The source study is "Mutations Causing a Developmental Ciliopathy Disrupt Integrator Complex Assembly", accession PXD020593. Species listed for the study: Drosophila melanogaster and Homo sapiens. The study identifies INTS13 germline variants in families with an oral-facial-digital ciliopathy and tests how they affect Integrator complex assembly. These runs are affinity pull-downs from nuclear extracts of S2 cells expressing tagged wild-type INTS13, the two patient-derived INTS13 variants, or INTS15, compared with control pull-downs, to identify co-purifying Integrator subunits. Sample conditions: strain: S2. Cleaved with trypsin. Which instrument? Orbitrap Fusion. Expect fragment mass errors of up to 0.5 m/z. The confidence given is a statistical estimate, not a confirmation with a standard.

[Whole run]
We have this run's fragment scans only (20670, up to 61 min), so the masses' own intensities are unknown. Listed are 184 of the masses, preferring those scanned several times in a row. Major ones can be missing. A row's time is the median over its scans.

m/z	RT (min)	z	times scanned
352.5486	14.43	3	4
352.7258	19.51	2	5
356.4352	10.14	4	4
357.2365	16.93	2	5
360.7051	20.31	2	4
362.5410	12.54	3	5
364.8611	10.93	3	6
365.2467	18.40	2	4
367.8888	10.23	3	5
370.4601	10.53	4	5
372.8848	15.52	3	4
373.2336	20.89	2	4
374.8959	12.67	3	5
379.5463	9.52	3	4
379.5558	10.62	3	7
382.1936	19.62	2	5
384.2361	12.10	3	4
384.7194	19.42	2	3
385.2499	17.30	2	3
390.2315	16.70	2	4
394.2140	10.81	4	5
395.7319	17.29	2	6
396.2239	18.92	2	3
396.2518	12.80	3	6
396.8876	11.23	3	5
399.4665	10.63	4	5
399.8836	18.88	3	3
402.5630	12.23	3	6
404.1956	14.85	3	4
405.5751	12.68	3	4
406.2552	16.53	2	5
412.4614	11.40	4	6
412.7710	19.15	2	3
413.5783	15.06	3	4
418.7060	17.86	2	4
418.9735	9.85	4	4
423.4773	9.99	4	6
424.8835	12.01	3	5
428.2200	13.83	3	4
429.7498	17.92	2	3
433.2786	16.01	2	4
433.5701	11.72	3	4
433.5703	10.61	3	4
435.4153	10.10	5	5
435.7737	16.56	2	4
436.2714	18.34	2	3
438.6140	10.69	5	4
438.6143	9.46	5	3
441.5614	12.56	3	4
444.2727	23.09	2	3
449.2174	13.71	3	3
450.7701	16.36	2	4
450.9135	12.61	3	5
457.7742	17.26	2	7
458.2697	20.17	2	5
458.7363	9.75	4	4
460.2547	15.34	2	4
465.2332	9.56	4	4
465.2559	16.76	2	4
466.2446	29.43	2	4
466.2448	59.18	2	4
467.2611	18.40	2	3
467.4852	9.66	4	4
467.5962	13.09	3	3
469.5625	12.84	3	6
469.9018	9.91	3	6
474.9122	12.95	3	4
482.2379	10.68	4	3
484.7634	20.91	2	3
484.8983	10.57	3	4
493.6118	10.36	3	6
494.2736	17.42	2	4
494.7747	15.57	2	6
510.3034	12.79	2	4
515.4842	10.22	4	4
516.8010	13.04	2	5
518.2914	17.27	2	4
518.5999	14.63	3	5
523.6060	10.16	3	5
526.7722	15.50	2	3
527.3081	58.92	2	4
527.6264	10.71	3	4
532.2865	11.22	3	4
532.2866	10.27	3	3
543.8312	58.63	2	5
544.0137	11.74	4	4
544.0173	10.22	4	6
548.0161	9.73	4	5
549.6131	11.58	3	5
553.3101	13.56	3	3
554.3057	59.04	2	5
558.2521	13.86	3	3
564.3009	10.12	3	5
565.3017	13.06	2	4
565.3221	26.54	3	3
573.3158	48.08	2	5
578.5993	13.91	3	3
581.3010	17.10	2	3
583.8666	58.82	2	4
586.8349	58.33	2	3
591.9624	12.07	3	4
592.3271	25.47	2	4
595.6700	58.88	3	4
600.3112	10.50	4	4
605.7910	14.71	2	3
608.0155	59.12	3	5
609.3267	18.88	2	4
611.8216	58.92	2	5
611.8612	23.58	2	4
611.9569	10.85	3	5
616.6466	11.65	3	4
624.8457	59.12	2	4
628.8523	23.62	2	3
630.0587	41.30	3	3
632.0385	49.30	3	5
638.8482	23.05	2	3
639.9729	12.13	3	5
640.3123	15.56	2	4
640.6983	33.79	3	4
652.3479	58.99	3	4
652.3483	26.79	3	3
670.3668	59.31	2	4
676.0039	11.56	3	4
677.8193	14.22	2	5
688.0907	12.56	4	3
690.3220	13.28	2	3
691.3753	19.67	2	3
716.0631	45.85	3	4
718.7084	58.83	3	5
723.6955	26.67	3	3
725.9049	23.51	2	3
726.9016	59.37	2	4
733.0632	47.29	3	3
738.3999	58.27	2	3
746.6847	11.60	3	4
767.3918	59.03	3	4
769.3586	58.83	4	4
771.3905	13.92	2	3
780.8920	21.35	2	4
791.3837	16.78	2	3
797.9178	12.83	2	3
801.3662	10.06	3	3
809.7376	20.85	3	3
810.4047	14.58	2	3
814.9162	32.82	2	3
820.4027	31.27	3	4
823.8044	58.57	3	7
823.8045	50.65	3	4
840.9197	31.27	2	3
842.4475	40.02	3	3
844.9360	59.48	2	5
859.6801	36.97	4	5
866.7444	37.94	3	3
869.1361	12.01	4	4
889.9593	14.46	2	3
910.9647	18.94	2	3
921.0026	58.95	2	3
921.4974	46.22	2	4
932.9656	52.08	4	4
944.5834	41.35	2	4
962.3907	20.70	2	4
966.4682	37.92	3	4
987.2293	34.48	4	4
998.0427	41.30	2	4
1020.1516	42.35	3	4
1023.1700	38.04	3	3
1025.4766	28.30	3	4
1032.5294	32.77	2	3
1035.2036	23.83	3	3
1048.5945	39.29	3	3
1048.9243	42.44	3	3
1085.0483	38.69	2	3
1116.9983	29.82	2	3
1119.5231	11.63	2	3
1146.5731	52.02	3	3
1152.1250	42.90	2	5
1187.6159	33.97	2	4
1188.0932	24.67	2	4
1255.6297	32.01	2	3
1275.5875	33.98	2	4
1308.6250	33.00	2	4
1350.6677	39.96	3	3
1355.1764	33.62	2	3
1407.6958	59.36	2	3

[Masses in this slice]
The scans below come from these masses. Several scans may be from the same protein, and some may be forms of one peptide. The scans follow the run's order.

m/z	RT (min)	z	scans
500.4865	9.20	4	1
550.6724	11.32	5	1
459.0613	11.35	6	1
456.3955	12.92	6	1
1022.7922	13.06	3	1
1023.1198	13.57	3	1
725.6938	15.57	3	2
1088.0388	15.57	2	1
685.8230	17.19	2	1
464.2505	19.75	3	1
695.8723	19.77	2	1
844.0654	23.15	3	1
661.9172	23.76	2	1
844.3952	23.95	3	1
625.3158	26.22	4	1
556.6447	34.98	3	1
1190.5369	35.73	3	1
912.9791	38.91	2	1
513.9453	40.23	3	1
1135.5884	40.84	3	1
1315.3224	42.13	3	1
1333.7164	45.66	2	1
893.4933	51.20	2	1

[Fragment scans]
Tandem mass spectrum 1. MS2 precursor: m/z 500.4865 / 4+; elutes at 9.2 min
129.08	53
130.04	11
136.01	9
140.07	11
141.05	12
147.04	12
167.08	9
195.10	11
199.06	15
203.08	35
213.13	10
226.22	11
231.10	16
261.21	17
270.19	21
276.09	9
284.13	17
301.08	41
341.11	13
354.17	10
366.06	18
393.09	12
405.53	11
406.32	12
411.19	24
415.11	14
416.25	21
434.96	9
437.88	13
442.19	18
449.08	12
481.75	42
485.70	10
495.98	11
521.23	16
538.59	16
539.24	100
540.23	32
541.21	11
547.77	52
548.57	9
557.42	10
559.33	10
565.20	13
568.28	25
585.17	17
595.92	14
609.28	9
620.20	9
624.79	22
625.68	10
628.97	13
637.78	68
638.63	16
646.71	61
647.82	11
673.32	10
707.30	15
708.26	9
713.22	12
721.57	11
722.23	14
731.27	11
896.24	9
Candidate: YHNSC(+57.02)PHPTPTPAPTGHK
Estimated confidence: high, 99%
Runners-up: n/a
Annotated peaks: y1 147.04, y2 284.13, y3 341.11, y4 442.19, y5 539.24, y7 707.30, y7^2 354.17, b2 301.08, b3 415.11, b7 896.24, b9^2 547.77, b11^2 646.71, y1-H2O 129.08, y5-H2O 521.23, b11-H2O^2 637.78, a6 or b13^2 731.27, prec-H2O^4 495.98, Imm-Y 136.01, y5 13C 540.23

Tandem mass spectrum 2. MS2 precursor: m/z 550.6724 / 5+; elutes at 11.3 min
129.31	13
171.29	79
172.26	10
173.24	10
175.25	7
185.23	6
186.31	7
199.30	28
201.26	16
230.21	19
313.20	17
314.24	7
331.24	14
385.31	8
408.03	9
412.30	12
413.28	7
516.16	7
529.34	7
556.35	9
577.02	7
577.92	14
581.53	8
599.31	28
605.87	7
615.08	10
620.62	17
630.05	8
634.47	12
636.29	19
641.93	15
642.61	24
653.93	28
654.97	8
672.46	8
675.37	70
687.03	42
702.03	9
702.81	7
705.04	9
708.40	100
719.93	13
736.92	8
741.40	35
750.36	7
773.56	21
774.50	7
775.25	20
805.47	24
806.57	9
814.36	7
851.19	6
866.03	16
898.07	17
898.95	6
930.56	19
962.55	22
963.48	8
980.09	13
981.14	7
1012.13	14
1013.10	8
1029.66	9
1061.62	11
Candidate: VVDNTVVVEGKHEEREDGHGM(+15.99)IQR
Estimated confidence: high, 99%
Runners-up: n/a
Annotated peaks: y1 175.25, y5 620.62, y7 814.36, y7^2 408.03, y11^2 672.46, y12^2 736.92, y13^2 805.47, y15^2 898.07, y15^3 599.31, y16^2 962.55, y17^2 1012.13, y17^3 675.37, y18^2 1061.62, y18^3 708.40, y19^3 741.40, y22^3 851.19, b2 199.30, b5 529.34, a2 171.29

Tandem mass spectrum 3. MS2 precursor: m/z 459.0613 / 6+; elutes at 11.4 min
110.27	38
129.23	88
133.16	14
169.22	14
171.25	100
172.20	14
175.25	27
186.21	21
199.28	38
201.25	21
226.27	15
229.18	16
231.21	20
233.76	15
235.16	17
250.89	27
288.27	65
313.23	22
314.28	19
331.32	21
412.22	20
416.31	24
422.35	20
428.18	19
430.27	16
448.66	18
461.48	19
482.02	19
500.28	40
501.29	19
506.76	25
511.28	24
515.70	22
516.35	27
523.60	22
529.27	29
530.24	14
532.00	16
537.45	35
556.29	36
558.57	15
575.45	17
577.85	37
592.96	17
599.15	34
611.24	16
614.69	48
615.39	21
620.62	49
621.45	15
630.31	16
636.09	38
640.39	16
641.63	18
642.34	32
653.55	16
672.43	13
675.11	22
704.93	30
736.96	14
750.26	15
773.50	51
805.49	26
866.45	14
The same neutral mass as scan 2, at another charge and at about the same time. Shared peaks include scan 2's b2, b5, y1, y5, y12^2, y13^2 and y15^3.
Candidate: VVDNTVVVEGKHEEREDGHGM(+15.99)IQR
Estimated confidence: high, 99%
Runners-up: n/a
Annotated peaks: y1 175.25, y3 416.31, y5 620.62, y12^2 736.96, y13^2 805.49, y13^3 537.45, y15^3 599.15, y16^3 642.34, b2 199.28, b4 428.18, b5 529.27, b5-H2O 511.28, a2 171.25, Imm-H 110.27, b5 13C 530.24, y5 13C 621.45

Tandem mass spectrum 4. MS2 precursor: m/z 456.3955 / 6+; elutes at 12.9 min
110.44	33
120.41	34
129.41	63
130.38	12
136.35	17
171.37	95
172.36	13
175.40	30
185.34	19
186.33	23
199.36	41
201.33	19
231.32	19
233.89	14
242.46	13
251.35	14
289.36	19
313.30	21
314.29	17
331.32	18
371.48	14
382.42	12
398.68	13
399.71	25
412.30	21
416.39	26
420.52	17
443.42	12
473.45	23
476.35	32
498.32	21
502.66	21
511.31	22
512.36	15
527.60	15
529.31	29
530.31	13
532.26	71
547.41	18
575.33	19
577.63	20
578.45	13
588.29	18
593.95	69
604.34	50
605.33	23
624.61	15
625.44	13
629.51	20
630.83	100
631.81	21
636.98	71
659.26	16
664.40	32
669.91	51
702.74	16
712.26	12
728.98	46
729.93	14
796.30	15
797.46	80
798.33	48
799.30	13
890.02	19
Relative to scan 3, the neutral mass is about 15.99 Da lighter. The peaks in common include scan 3's b2, b5 and y3. Shifted by that mass, divided by the ion's charge: scan 3's y5 to 604.34, y12^2 to 728.98, y13^2 to 797.46, y13^3 to 532.26, y15^3 to 593.95.
Candidate: VVDNTVVVEGKHEEREDGHGMIQR
Estimated confidence: high, 99%
Runners-up: n/a
Annotated peaks: y3 416.39, y4 547.41, y5 604.34, y6^2 371.48, y12^2 728.98, y13^2 797.46, y13^3 532.26, y15^2 890.02, y15^3 593.95, y16^3 636.98, y17^3 669.91, b2 199.36, b5 529.31, b5-H2O 511.31, a2 171.37, Imm-H 110.44, b5 13C 530.31, y5 13C 605.33

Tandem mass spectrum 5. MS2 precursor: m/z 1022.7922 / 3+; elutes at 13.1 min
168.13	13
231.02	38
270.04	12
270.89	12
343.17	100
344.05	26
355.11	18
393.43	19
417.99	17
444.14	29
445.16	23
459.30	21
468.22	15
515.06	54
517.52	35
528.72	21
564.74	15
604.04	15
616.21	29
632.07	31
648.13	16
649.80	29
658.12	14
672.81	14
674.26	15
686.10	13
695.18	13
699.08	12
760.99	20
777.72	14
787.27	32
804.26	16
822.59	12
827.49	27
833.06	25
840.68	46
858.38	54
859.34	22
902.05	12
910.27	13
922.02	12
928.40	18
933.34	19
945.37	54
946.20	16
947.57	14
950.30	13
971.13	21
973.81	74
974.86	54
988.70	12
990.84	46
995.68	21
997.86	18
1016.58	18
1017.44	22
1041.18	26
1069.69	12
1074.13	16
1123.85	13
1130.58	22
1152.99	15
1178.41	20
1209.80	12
Candidate: TEADNTTAANSGGGGVGSGTSSGGGASANGTATPAR
Estimated confidence: fairly high, 90%
Runners-up: n/a
Annotated peaks: y3 343.17, y4 444.14, y5 515.06, y6 616.21, y8 787.27, y9 858.38, y10 945.37, y13 1130.58, y22^2 910.27, b2 231.02, b6 632.07, b8 804.26, b24^2 997.86, y9 13C 859.34, y10 13C 946.20

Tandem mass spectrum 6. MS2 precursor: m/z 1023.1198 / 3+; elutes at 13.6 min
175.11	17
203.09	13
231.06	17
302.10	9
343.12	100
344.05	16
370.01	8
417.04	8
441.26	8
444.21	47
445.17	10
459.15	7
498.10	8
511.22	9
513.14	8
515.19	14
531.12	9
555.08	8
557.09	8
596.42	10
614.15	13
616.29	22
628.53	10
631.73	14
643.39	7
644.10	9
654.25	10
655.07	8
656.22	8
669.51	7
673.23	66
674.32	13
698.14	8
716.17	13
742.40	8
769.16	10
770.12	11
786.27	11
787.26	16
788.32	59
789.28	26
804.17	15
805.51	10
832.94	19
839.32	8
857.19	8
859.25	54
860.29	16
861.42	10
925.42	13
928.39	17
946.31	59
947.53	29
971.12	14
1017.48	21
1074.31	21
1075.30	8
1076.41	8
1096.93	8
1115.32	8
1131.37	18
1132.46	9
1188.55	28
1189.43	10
Against scan 5, the neutral mass is about 0.98 Da heavier. The peaks in common include that scan's b2, y3, y4, y5 and y6.
Candidate: TEADNTTAANSGGGGVGSGTSSGGGASAN(+0.98)GTATPAR
Estimated confidence: fairly high, 95%
Runners-up: n/a
Annotated peaks: y1 175.11, y3 343.12, y4 444.21, y5 515.19, y6 616.29, y7 673.23, y8 788.32, y9 859.25, y10 946.31, y11 1017.48, y12 1074.31, y13 1131.37, y14 1188.55, y20^2 832.94, y27^2 1096.93, b2 231.06, b3 302.10, b4 417.04, b5 531.12, y5-NH3 498.10, y10-H2O 928.39, b5-H2O 513.14, b6-H2O 614.15, b7-NH3 716.17, b8-H2O 786.27, b8-NH3 787.26, b9-H2O 857.19, b12-H2O 1115.32, a2 203.09, b8 or y19^2 804.17, y4 13C 445.17, y7 13C 674.32, y8 13C 789.28, y9 13C 860.29, y12 13C 1075.30, y14 13C 1189.43

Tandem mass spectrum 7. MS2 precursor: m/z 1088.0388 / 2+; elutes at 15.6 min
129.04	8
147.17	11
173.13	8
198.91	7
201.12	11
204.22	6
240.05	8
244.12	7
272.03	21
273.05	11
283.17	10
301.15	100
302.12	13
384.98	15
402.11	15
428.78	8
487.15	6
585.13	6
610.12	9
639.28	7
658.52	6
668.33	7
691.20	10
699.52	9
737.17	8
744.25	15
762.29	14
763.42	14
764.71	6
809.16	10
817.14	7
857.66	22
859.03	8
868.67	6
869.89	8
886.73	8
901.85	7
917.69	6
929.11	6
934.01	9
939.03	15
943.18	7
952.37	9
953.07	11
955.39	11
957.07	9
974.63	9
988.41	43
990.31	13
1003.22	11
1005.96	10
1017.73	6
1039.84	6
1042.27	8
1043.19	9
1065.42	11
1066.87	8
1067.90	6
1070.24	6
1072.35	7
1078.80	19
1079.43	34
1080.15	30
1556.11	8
Candidate: TVAIGTQGSGHSMSVASTTTPGK
Estimated confidence: high, 99%
Runners-up: n/a
Annotated peaks: y1 147.17, y2 204.22, y3 301.15, y4 402.11, y7 691.20, y8 762.29, y11 1079.43, y20^2 952.37, y21^2 988.41, b2 201.12, b3 272.03, y1-H2O 129.04, y3-H2O 283.17, y8-H2O 744.25, a2 173.13, a3 244.12, prec-H2O^2 1078.80

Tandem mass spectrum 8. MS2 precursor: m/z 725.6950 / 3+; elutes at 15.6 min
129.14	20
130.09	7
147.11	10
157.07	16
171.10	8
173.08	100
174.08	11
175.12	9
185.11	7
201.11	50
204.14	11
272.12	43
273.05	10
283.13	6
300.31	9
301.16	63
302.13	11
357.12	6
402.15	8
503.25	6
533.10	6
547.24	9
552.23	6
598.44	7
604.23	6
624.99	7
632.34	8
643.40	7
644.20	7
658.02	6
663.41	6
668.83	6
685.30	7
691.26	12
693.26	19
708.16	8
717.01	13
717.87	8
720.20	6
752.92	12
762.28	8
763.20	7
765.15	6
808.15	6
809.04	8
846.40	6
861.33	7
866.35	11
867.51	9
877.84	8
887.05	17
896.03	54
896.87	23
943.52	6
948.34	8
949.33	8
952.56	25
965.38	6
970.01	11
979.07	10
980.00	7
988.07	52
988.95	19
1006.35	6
Same neutral mass as scan 7, in a different charge state and at about the same time. Recurring here: scan 7's y1, y2, y3, y4, y7, y8, y20^2 and y21^2.
Candidate: TVAIGTQGSGHSMSVASTTTPGK
Estimated confidence: high, 99%
Runners-up: n/a
Annotated peaks: y1 147.11, y2 204.14, y3 301.16, y4 402.15, y5 503.25, y6 604.23, y7 691.26, y8 762.28, y9 861.33, y10 948.34, y16^2 752.92, y19^2 896.03, y20^2 952.56, y21^2 988.07, b2 201.11, b3 272.12, b14^2 658.02, y3-H2O 283.13, y19-H2O^2 887.05, y20-H2O^2 943.52, y21-H2O^2 979.07, a2 173.08

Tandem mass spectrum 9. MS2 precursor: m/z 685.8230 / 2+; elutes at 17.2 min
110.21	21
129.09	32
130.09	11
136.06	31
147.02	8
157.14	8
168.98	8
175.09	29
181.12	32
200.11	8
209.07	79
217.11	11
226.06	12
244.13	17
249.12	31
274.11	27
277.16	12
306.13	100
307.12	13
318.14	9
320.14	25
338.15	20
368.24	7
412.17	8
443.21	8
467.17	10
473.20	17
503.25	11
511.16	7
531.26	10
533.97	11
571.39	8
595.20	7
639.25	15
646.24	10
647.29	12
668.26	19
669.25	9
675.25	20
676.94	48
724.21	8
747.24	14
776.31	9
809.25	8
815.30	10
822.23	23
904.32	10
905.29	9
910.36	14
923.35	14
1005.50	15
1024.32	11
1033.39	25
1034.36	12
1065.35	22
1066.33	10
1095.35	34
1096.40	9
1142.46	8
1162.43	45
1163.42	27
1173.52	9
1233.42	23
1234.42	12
Candidate: HAEEQELLDMR
Estimated confidence: high, 99%
Runners-up: n/a
Annotated peaks: y1 175.09, y2 306.13, y5 647.29, y6 776.31, y7 904.32, y8 1033.39, y9 1162.43, y10 1233.42, b2 209.07, b3 338.15, b4 467.17, b5 595.20, b6 724.21, b9 1065.35, y1-H2O 157.14, b3-H2O 320.14, a2 181.12, a7 809.25, prec-H2O^2 676.94, y8 13C 1034.36, b9 13C 1066.33, y9 13C 1163.42, y10 13C 1234.42

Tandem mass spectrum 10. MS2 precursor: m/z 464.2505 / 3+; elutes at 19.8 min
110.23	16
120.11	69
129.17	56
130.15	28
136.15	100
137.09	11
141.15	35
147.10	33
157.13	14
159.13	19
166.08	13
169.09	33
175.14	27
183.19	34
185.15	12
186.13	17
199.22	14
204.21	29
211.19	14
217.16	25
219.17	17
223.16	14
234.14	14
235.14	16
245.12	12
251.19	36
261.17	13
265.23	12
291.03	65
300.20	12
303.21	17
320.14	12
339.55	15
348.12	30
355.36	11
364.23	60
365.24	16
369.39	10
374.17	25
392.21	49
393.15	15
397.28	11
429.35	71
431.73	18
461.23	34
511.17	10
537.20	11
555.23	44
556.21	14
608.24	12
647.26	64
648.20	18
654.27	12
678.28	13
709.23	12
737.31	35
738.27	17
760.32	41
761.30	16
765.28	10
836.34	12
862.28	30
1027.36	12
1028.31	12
Candidate: ILHPFEVYTSGK
Estimated confidence: fairly high, 95%
Runners-up: n/a
Annotated peaks: y1 147.10, y2 204.21, y3 291.03, y4 392.21, y5 555.23, y6 654.27, y9 1027.36, b3 364.23, b4 461.23, b5 608.24, b6 737.31, b6^2 369.39, b7 836.34, y1-H2O 129.17, y2-H2O 186.13, y4-H2O 374.17, y5-H2O 537.20, a2 199.22, Imm-F 120.11, Imm-Y 136.15, b3 13C 365.24, y4 13C 393.15, y5 13C 556.21, b6 13C 738.27

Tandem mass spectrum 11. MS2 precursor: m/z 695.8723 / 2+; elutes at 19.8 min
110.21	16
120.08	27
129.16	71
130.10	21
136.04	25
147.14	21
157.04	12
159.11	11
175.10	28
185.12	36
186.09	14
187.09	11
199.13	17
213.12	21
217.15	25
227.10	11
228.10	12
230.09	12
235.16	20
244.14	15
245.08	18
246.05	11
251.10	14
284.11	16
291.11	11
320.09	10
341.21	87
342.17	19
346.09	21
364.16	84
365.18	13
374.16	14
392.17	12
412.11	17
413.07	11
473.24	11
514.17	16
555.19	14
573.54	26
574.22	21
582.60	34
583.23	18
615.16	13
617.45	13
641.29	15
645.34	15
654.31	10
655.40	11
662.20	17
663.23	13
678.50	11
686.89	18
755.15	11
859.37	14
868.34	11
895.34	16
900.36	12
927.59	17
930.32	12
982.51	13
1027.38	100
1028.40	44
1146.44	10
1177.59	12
Same neutral mass as scan 10, at another charge and at about the same time. Shared peaks include scan 10's b3, y1, y3, y4, y5, y6 and y9.
Candidate: ILHPFEVYTSGK
Estimated confidence: high, 99%
Runners-up: n/a
Annotated peaks: y1 147.14, y3 291.11, y4 392.17, y5 555.19, y6 654.31, y8 930.32, y9 1027.38, y9^2 514.17, y10^2 582.60, b2 227.10, b3 364.16, y1-H2O 129.16, y4-H2O 374.16, b3-H2O 346.09, a2 199.13, prec-H2O^2 686.89, Imm-H 110.21, Imm-F 120.08, Imm-Y 136.04, b3 13C 365.18, y9 13C 1028.40

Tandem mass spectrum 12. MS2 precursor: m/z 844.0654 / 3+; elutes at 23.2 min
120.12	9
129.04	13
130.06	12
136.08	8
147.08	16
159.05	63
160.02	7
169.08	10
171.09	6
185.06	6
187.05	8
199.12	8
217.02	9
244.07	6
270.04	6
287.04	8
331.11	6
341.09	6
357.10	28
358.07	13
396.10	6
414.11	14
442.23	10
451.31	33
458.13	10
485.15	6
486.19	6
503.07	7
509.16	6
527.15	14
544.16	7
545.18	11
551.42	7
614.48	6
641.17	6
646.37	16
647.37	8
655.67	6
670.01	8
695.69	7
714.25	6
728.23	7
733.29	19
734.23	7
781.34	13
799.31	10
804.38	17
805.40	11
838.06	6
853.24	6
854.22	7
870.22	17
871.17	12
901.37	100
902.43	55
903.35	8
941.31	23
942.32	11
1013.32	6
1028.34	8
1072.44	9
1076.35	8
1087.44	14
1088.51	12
Candidate: EFHLNSAAASENGDWPASTSTPIK
Estimated confidence: high, 99%
Runners-up: n/a
Annotated peaks: y1 147.08, y3 357.10, y4 458.13, y5 545.18, y6 646.37, y7 733.29, y8 804.38, y9 901.37, y9^2 451.31, y10 1087.44, y10^2 544.16, b3 414.11, b4 527.15, b5 641.17, b6 728.23, b7 799.31, b8 870.22, b9 941.31, b10 1028.34, y1-H2O 129.04, b3-H2O 396.10, b4-H2O 509.16, b7-H2O 781.34, b8-NH3 853.24, b13-H2O^2 655.67, Imm-W 159.05, y6 13C 647.37, y7 13C 734.23, y8 13C 805.40, b8 13C 871.17, y9 13C 902.43, b9 13C 942.32, y10 13C 1088.51

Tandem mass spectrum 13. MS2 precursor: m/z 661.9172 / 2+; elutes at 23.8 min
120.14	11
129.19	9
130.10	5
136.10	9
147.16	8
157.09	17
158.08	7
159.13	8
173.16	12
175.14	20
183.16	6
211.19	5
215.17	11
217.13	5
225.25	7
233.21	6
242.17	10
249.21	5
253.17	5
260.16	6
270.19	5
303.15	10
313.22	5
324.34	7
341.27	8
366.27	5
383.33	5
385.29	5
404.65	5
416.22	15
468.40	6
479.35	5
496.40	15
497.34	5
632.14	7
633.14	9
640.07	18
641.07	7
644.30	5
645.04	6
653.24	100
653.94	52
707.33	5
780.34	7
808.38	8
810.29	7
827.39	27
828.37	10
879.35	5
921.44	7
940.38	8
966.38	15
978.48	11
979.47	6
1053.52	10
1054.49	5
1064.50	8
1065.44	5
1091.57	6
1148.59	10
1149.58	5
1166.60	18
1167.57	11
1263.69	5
Candidate: RLLLPNTLGLGR
Estimated confidence: high, 99%
Runners-up: n/a
Annotated peaks: y1 175.14, y8 827.39, y9 940.38, y10 1053.52, y11 1166.60, b2 270.19, b4 496.40, b6 707.33, b7 808.38, b8 921.44, b9 978.48, b10 1091.57, b11 1148.59, y1-H2O 157.09, y8-NH3 810.29, b2-NH3 253.17, b3-NH3 366.27, b4-NH3 479.35, a2 242.17, a4 468.40, prec-H2O^2 653.24, b4 13C 497.34, y8 13C 828.37, b9 13C 979.47, y10 13C 1054.49, y11 13C 1167.57

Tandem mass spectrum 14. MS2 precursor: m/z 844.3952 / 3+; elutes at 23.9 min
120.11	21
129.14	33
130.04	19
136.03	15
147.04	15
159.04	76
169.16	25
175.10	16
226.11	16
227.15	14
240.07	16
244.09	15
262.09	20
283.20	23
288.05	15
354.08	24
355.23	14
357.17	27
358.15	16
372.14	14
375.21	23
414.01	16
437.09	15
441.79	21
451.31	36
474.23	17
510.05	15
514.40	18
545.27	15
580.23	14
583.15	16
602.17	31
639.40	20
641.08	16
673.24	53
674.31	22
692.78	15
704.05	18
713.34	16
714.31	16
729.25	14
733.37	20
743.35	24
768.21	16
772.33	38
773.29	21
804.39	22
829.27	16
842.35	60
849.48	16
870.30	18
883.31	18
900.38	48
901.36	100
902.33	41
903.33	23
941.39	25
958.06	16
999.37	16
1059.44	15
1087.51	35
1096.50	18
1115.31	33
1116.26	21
Relative to scan 12, this peptide measures about 0.99 Da heavier. The peaks in common include scan 12's y1, y3, y5, y7, y8, y9, y9^2 and y10.
Candidate: EFHLNSAAASEN(+0.98)GDWPASTSTPIK
Estimated confidence: fairly high, 90%
Runners-up: n/a
Annotated peaks: y1 147.04, y3 357.17, y5 545.27, y7 733.37, y8 804.39, y9 901.36, y9^2 451.31, y10 1087.51, y21^2 1059.44, b8 870.30, b9 941.39, b17^2 900.38, y1-H2O 129.14, a8 842.35, Imm-F 120.11, Imm-W 159.04

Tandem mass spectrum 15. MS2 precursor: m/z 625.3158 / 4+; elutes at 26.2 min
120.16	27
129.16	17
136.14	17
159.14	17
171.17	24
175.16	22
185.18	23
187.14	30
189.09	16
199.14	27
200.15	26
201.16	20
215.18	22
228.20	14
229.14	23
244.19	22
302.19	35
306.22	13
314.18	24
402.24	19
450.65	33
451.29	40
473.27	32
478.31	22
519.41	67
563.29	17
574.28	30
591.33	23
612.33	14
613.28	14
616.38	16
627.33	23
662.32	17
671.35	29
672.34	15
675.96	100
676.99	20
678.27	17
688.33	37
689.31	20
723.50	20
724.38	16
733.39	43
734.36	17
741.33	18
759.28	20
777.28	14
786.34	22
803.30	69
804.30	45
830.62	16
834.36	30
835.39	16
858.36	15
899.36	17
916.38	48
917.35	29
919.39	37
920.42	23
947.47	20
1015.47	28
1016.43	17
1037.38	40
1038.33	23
Candidate: NLLHIAAADLDPTDPYVDKEMR isolated at M+1
Estimated confidence: high, 99%
Runners-up: n/a
Annotated peaks: y1 175.16, y2 306.22, y4 563.29, y5 678.27, y6 777.28, y8 1037.38, y8^2 519.41, y10^2 627.33, y11^2 675.96, b2 228.20, b4 478.31, b5 591.33, b6 662.32, b9 919.39, b11^2 574.28, b19^3 688.33, y6-H2O 759.28, b8-H2O 786.34, b10-NH3 1015.47, b7 or y12^2 733.39, Imm-Y 136.14, b9 13C 920.42, b10-NH3 13C 1016.43, y8 13C 1038.33

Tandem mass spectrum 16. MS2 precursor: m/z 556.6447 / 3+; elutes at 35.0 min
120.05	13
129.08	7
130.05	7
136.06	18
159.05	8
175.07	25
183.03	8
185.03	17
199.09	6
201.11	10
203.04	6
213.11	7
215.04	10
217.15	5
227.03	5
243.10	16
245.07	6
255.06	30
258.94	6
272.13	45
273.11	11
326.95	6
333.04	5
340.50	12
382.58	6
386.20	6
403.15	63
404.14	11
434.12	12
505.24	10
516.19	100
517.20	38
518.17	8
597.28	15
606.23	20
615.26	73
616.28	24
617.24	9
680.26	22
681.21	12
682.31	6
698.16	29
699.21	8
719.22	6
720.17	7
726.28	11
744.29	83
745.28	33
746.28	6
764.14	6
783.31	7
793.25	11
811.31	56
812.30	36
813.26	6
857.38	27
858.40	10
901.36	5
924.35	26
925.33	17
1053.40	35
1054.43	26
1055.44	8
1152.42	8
Candidate: KGTFYTLLEVLMPR
Estimated confidence: high, 99%
Runners-up: n/a
Annotated peaks: y1 175.07, y2 272.13, y3 403.15, y4 516.19, y5 615.26, y6 744.29, y7 857.38, b4 434.12, b6 698.16, b7 811.31, b8 924.35, b9 1053.40, b10 1152.42, y2-NH3 255.06, y6-H2O 726.28, b6-H2O 680.26, b5 or y5-H2O 597.28, Imm-F 120.05, Imm-Y 136.06, y3 13C 404.14, y4 13C 517.20, y5 13C 616.28, b6 13C 699.21, y6 13C 745.28, b7 13C 812.30, y7 13C 858.40, b8 13C 925.33, b9 13C 1054.43

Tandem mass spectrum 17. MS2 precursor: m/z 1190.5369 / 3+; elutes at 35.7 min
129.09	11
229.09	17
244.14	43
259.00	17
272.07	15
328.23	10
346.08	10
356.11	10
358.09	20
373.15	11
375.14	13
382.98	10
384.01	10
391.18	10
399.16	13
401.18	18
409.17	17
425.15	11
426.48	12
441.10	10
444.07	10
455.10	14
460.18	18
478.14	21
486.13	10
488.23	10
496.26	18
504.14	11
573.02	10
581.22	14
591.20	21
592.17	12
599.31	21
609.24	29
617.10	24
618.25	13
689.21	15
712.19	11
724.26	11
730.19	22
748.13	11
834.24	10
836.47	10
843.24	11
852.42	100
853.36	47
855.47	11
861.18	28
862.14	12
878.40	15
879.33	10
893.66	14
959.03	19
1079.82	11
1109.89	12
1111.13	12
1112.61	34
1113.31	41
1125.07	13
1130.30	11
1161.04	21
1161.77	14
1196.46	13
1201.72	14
Candidate: GDVEESMLLC(+57.02)DGC(+57.02)DDSYHTFC(+57.02)LLPPLTSIPK
Estimated confidence: fairly high, 90%
Runners-up: n/a
Annotated peaks: y2 244.14, y4 444.07, y8 852.42, y20^2 1161.04, b3 272.07, b4 401.18, b6 617.10, b7 748.13, b8 861.18, y1-H2O 129.09, b7-H2O 730.19, b8-H2O 843.24, y8 13C 853.36, b8 13C 862.14

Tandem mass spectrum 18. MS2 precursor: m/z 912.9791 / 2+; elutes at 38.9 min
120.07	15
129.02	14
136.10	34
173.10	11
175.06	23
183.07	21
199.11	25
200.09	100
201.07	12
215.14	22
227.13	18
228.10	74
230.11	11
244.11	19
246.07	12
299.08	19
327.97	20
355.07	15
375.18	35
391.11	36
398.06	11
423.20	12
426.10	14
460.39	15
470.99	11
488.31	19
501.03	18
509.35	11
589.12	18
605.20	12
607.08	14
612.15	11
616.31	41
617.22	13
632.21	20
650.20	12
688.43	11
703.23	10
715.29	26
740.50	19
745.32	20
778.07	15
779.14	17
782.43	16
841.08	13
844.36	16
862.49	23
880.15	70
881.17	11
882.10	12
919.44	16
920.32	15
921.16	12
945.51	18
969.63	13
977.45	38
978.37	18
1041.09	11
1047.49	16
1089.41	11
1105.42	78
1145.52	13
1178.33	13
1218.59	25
Candidate: NIYSELQDFVQLSLR
Estimated confidence: high, 99%
Runners-up: n/a
Annotated peaks: y1 175.06, y3 375.18, y4 488.31, y5 616.31, y6 715.29, y7 862.49, y8 977.45, y9 1105.42, y10 1218.59, b2 228.10, b3 391.11, b5 607.08, b5-H2O 589.12, b6-NH3 703.23, a2 200.09, Imm-F 120.07, Imm-Y 136.10, y5 13C 617.22, y8 13C 978.37

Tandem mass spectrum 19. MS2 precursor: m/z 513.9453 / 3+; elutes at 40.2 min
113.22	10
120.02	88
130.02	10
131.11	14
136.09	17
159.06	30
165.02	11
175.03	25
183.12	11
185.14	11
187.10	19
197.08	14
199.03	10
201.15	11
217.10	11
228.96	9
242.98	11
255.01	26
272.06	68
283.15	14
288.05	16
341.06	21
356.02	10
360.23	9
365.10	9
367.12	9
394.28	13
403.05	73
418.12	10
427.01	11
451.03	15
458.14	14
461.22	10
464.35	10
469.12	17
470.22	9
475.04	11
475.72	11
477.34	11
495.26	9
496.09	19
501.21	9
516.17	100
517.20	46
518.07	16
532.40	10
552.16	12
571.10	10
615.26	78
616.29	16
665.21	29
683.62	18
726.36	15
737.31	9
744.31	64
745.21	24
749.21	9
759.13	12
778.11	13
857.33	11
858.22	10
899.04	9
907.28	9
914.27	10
Relative to scan 16, the neutral mass is about 128.10 Da lighter. Shared peaks include that scan's y1, y2, y3, y4, y5, y6 and y7.
Candidate: GTFYTLLEVLMPR
Estimated confidence: high, 99%
Runners-up: n/a
Annotated peaks: y1 175.03, y2 272.06, y3 403.05, y4 516.17, y5 615.26, y6 744.31, y7 857.33, b2 159.06, b4 469.12, y2-NH3 255.01, b3-H2O 288.05, b5-H2O 552.16, b6-H2O 665.21, Imm-F 120.02, Imm-Y 136.09, y4 13C 517.20, y5 13C 616.29, y6 13C 745.21

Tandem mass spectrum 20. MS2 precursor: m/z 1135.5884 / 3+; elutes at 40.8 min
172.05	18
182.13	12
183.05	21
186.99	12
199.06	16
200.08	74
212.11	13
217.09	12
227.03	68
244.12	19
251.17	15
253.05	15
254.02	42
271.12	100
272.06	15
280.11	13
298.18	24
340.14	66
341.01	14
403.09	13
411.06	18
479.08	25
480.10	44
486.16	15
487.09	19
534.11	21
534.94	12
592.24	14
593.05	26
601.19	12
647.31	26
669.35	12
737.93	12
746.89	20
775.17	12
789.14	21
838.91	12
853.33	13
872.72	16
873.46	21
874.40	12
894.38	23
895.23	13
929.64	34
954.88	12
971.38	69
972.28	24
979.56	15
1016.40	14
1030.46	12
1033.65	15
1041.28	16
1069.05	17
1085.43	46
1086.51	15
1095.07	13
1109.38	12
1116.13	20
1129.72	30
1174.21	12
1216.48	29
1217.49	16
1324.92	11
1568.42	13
Candidate: QAAPELFSSQPDLLHQLVTIMNPNILMNNR
Estimated confidence: fairly high, 90%
Runners-up: n/a
Annotated peaks: y3 403.09, y4 534.11, y5 647.31, y7 874.40, y8 971.38, y8^2 486.16, y9 1085.43, y10 1216.48, y16^2 954.88, y23^2 1324.92, b2 200.08, b3 271.12, b20^2 1095.07, y19-H2O^2 1116.13, b2-NH3 183.05, b3-H2O 253.05, b3-NH3 254.02, b5-H2O 479.08, b5-NH3 480.10, b6-H2O 592.24, b17-H2O^2 929.64, a2 172.05, a4 340.14, prec-H2O^3 1129.72, y8 13C 972.28, y9 13C 1086.51

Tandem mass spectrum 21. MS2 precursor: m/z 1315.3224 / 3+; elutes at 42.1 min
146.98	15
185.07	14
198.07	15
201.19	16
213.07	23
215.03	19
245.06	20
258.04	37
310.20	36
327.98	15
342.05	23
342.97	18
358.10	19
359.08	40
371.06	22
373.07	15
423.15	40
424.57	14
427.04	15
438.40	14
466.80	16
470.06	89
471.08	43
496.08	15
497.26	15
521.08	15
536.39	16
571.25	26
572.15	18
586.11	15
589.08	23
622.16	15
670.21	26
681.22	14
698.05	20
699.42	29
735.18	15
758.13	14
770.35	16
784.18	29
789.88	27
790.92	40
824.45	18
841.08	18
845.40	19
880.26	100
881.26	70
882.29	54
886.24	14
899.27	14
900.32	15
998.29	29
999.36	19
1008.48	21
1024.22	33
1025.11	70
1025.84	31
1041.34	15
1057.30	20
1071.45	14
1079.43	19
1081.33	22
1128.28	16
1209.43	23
Candidate: ITLADALSNVEVLDELSLPDEQPC(+57.02)IEAQPC(+57.02)SIIYK
Estimated confidence: fairly high, 90%
Runners-up: n/a
Annotated peaks: y1 146.98, y2 310.20, y3 423.15, y4 536.39, y7 880.26, y8 1008.48, y9 1079.43, y13^2 789.88, y17^2 1024.22, y18^2 1081.33, b2 215.03, b3 327.98, b9 899.27, b10 998.29, b5-H2O 496.08, b12-NH3 1209.43, y7 13C 881.26, b10 13C 999.36

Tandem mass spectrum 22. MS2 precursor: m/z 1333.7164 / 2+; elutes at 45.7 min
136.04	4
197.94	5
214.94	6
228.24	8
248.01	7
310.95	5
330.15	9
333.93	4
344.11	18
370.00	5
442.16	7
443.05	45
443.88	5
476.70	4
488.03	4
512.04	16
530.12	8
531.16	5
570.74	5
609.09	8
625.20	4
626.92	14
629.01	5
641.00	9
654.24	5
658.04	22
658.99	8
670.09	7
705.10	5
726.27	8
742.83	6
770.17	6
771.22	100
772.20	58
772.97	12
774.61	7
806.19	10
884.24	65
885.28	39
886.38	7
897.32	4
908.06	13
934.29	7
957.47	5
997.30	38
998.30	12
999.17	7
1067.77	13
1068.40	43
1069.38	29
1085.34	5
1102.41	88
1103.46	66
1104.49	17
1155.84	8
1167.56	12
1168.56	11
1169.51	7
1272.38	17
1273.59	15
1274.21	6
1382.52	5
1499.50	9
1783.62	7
Candidate: (+42.01)-ATEVSQLLLAVVQGIPAGATNDDLTK
Estimated confidence: high, 99%
Runners-up: n/a
Annotated peaks: y2 248.01, y6 705.10, y7 806.19, y9 934.29, y11 1102.41, y13 1272.38, y15 1499.50, b2 214.94, b4 443.05, b5 530.12, b6 658.04, b7 771.22, b8 884.24, b9 997.30, b10 1068.40, b11 1167.56, y11-NH3 1085.34, y14-H2O 1382.52, b2-NH3 197.94, b5-H2O 512.04, b6-NH3 641.00, b3 or y3-NH3 344.11, b4 13C 443.88, b6 13C 658.99, b7 13C 772.20, b8 13C 885.28, b9 13C 998.30, b10 13C 1069.38, y11 13C 1103.46, b11 13C 1168.56

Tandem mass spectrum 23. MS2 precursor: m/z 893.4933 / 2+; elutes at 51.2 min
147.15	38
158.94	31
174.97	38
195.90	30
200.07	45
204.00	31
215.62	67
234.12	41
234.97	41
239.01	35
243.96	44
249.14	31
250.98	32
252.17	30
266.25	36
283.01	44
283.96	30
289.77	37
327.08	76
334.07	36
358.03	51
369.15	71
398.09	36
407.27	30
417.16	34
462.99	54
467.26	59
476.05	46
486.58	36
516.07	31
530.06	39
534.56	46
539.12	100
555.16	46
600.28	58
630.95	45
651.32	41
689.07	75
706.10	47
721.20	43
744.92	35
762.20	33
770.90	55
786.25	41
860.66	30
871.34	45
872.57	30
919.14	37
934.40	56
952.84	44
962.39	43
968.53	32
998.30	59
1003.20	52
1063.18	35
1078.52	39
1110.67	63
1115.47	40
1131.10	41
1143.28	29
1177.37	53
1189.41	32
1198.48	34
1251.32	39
Candidate: YQLRKVMVNGDIPPR
Estimated confidence: very low, 35%
Runners-up: n/a
Annotated peaks: y1 174.97, y3 369.15, y9 998.30, b5 689.07, b10 1189.41

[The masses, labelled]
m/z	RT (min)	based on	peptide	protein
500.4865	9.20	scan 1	YHNSC(+57.02)PHPTPTPAPTGHK	Kdm5
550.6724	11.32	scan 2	VVDNTVVVEGKHEEREDGHGM(+15.99)IQR	Hsp27
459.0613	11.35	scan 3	VVDNTVVVEGKHEEREDGHGM(+15.99)IQR	Hsp27
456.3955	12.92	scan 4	VVDNTVVVEGKHEEREDGHGMIQR	Hsp27
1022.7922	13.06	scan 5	TEADNTTAANSGGGGVGSGTSSGGGASANGTATPAR	Kdm5
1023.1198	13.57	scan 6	TEADNTTAANSGGGGVGSGTSSGGGASAN(+0.98)GTATPAR	Kdm5
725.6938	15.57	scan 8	TVAIGTQGSGHSMSVASTTTPGK	Kdm5
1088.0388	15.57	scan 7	TVAIGTQGSGHSMSVASTTTPGK	Kdm5
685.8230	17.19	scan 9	HAEEQELLDMR	Kdm5
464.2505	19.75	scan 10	ILHPFEVYTSGK	Kdm5
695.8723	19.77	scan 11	ILHPFEVYTSGK	Kdm5
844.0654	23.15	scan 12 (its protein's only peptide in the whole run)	EFHLNSAAASENGDWPASTSTPIK	Set (rests on one peptide)
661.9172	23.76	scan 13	RLLLPNTLGLGR	Hsp27
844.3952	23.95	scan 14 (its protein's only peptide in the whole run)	EFHLNSAAASEN(+0.98)GDWPASTSTPIK	Set (rests on one peptide)
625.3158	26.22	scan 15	NLLHIAAADLDPTDPYVDKEMR isolated at M+1	Kdm5
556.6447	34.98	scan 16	KGTFYTLLEVLMPR	Kdm5
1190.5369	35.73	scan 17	GDVEESMLLC(+57.02)DGC(+57.02)DDSYHTFC(+57.02)LLPPLTSIPK	Kdm5
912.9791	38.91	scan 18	NIYSELQDFVQLSLR	Cyfip
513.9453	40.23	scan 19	GTFYTLLEVLMPR	Kdm5
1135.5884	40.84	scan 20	QAAPELFSSQPDLLHQLVTIMNPNILMNNR	Kdm5
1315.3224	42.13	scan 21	ITLADALSNVEVLDELSLPDEQPC(+57.02)IEAQPC(+57.02)SIIYK	Cyfip
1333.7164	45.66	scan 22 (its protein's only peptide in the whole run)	(+42.01)-ATEVSQLLLAVVQGIPAGATNDDLTK	Polr3F (rests on one peptide)
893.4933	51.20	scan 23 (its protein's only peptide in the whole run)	YQLRKVMVNGDIPPR (only a guess)	spir, if the peptide is right (rests on one peptide)

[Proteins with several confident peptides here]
- Scans 1, 5, 6, 7, 8, 9, 10, 11, 15, 16, 17, 19 and 20: 10 peptides of Lysine-specific demethylase 5 (Kdm5, Q9VMJ7). These scans cover residues 5-40, 115-132, 307-318, 457-487, 674-703, 1080-1101, 1223-1236, 1269-1279 and 1808-1830 of its 1838 residues.
- Scans 2, 3, 4 and 13: 2 peptides of Heat shock protein 27 (Hsp27, P02518). These scans cover residues 43-54 and 108-131 of its 213 residues.
- Scans 18 and 21: 2 peptides of Cytoplasmic FMR1-interacting protein (Cyfip, Q9VF87). These scans cover residues 5-39 and 474-488 of its 1291 residues.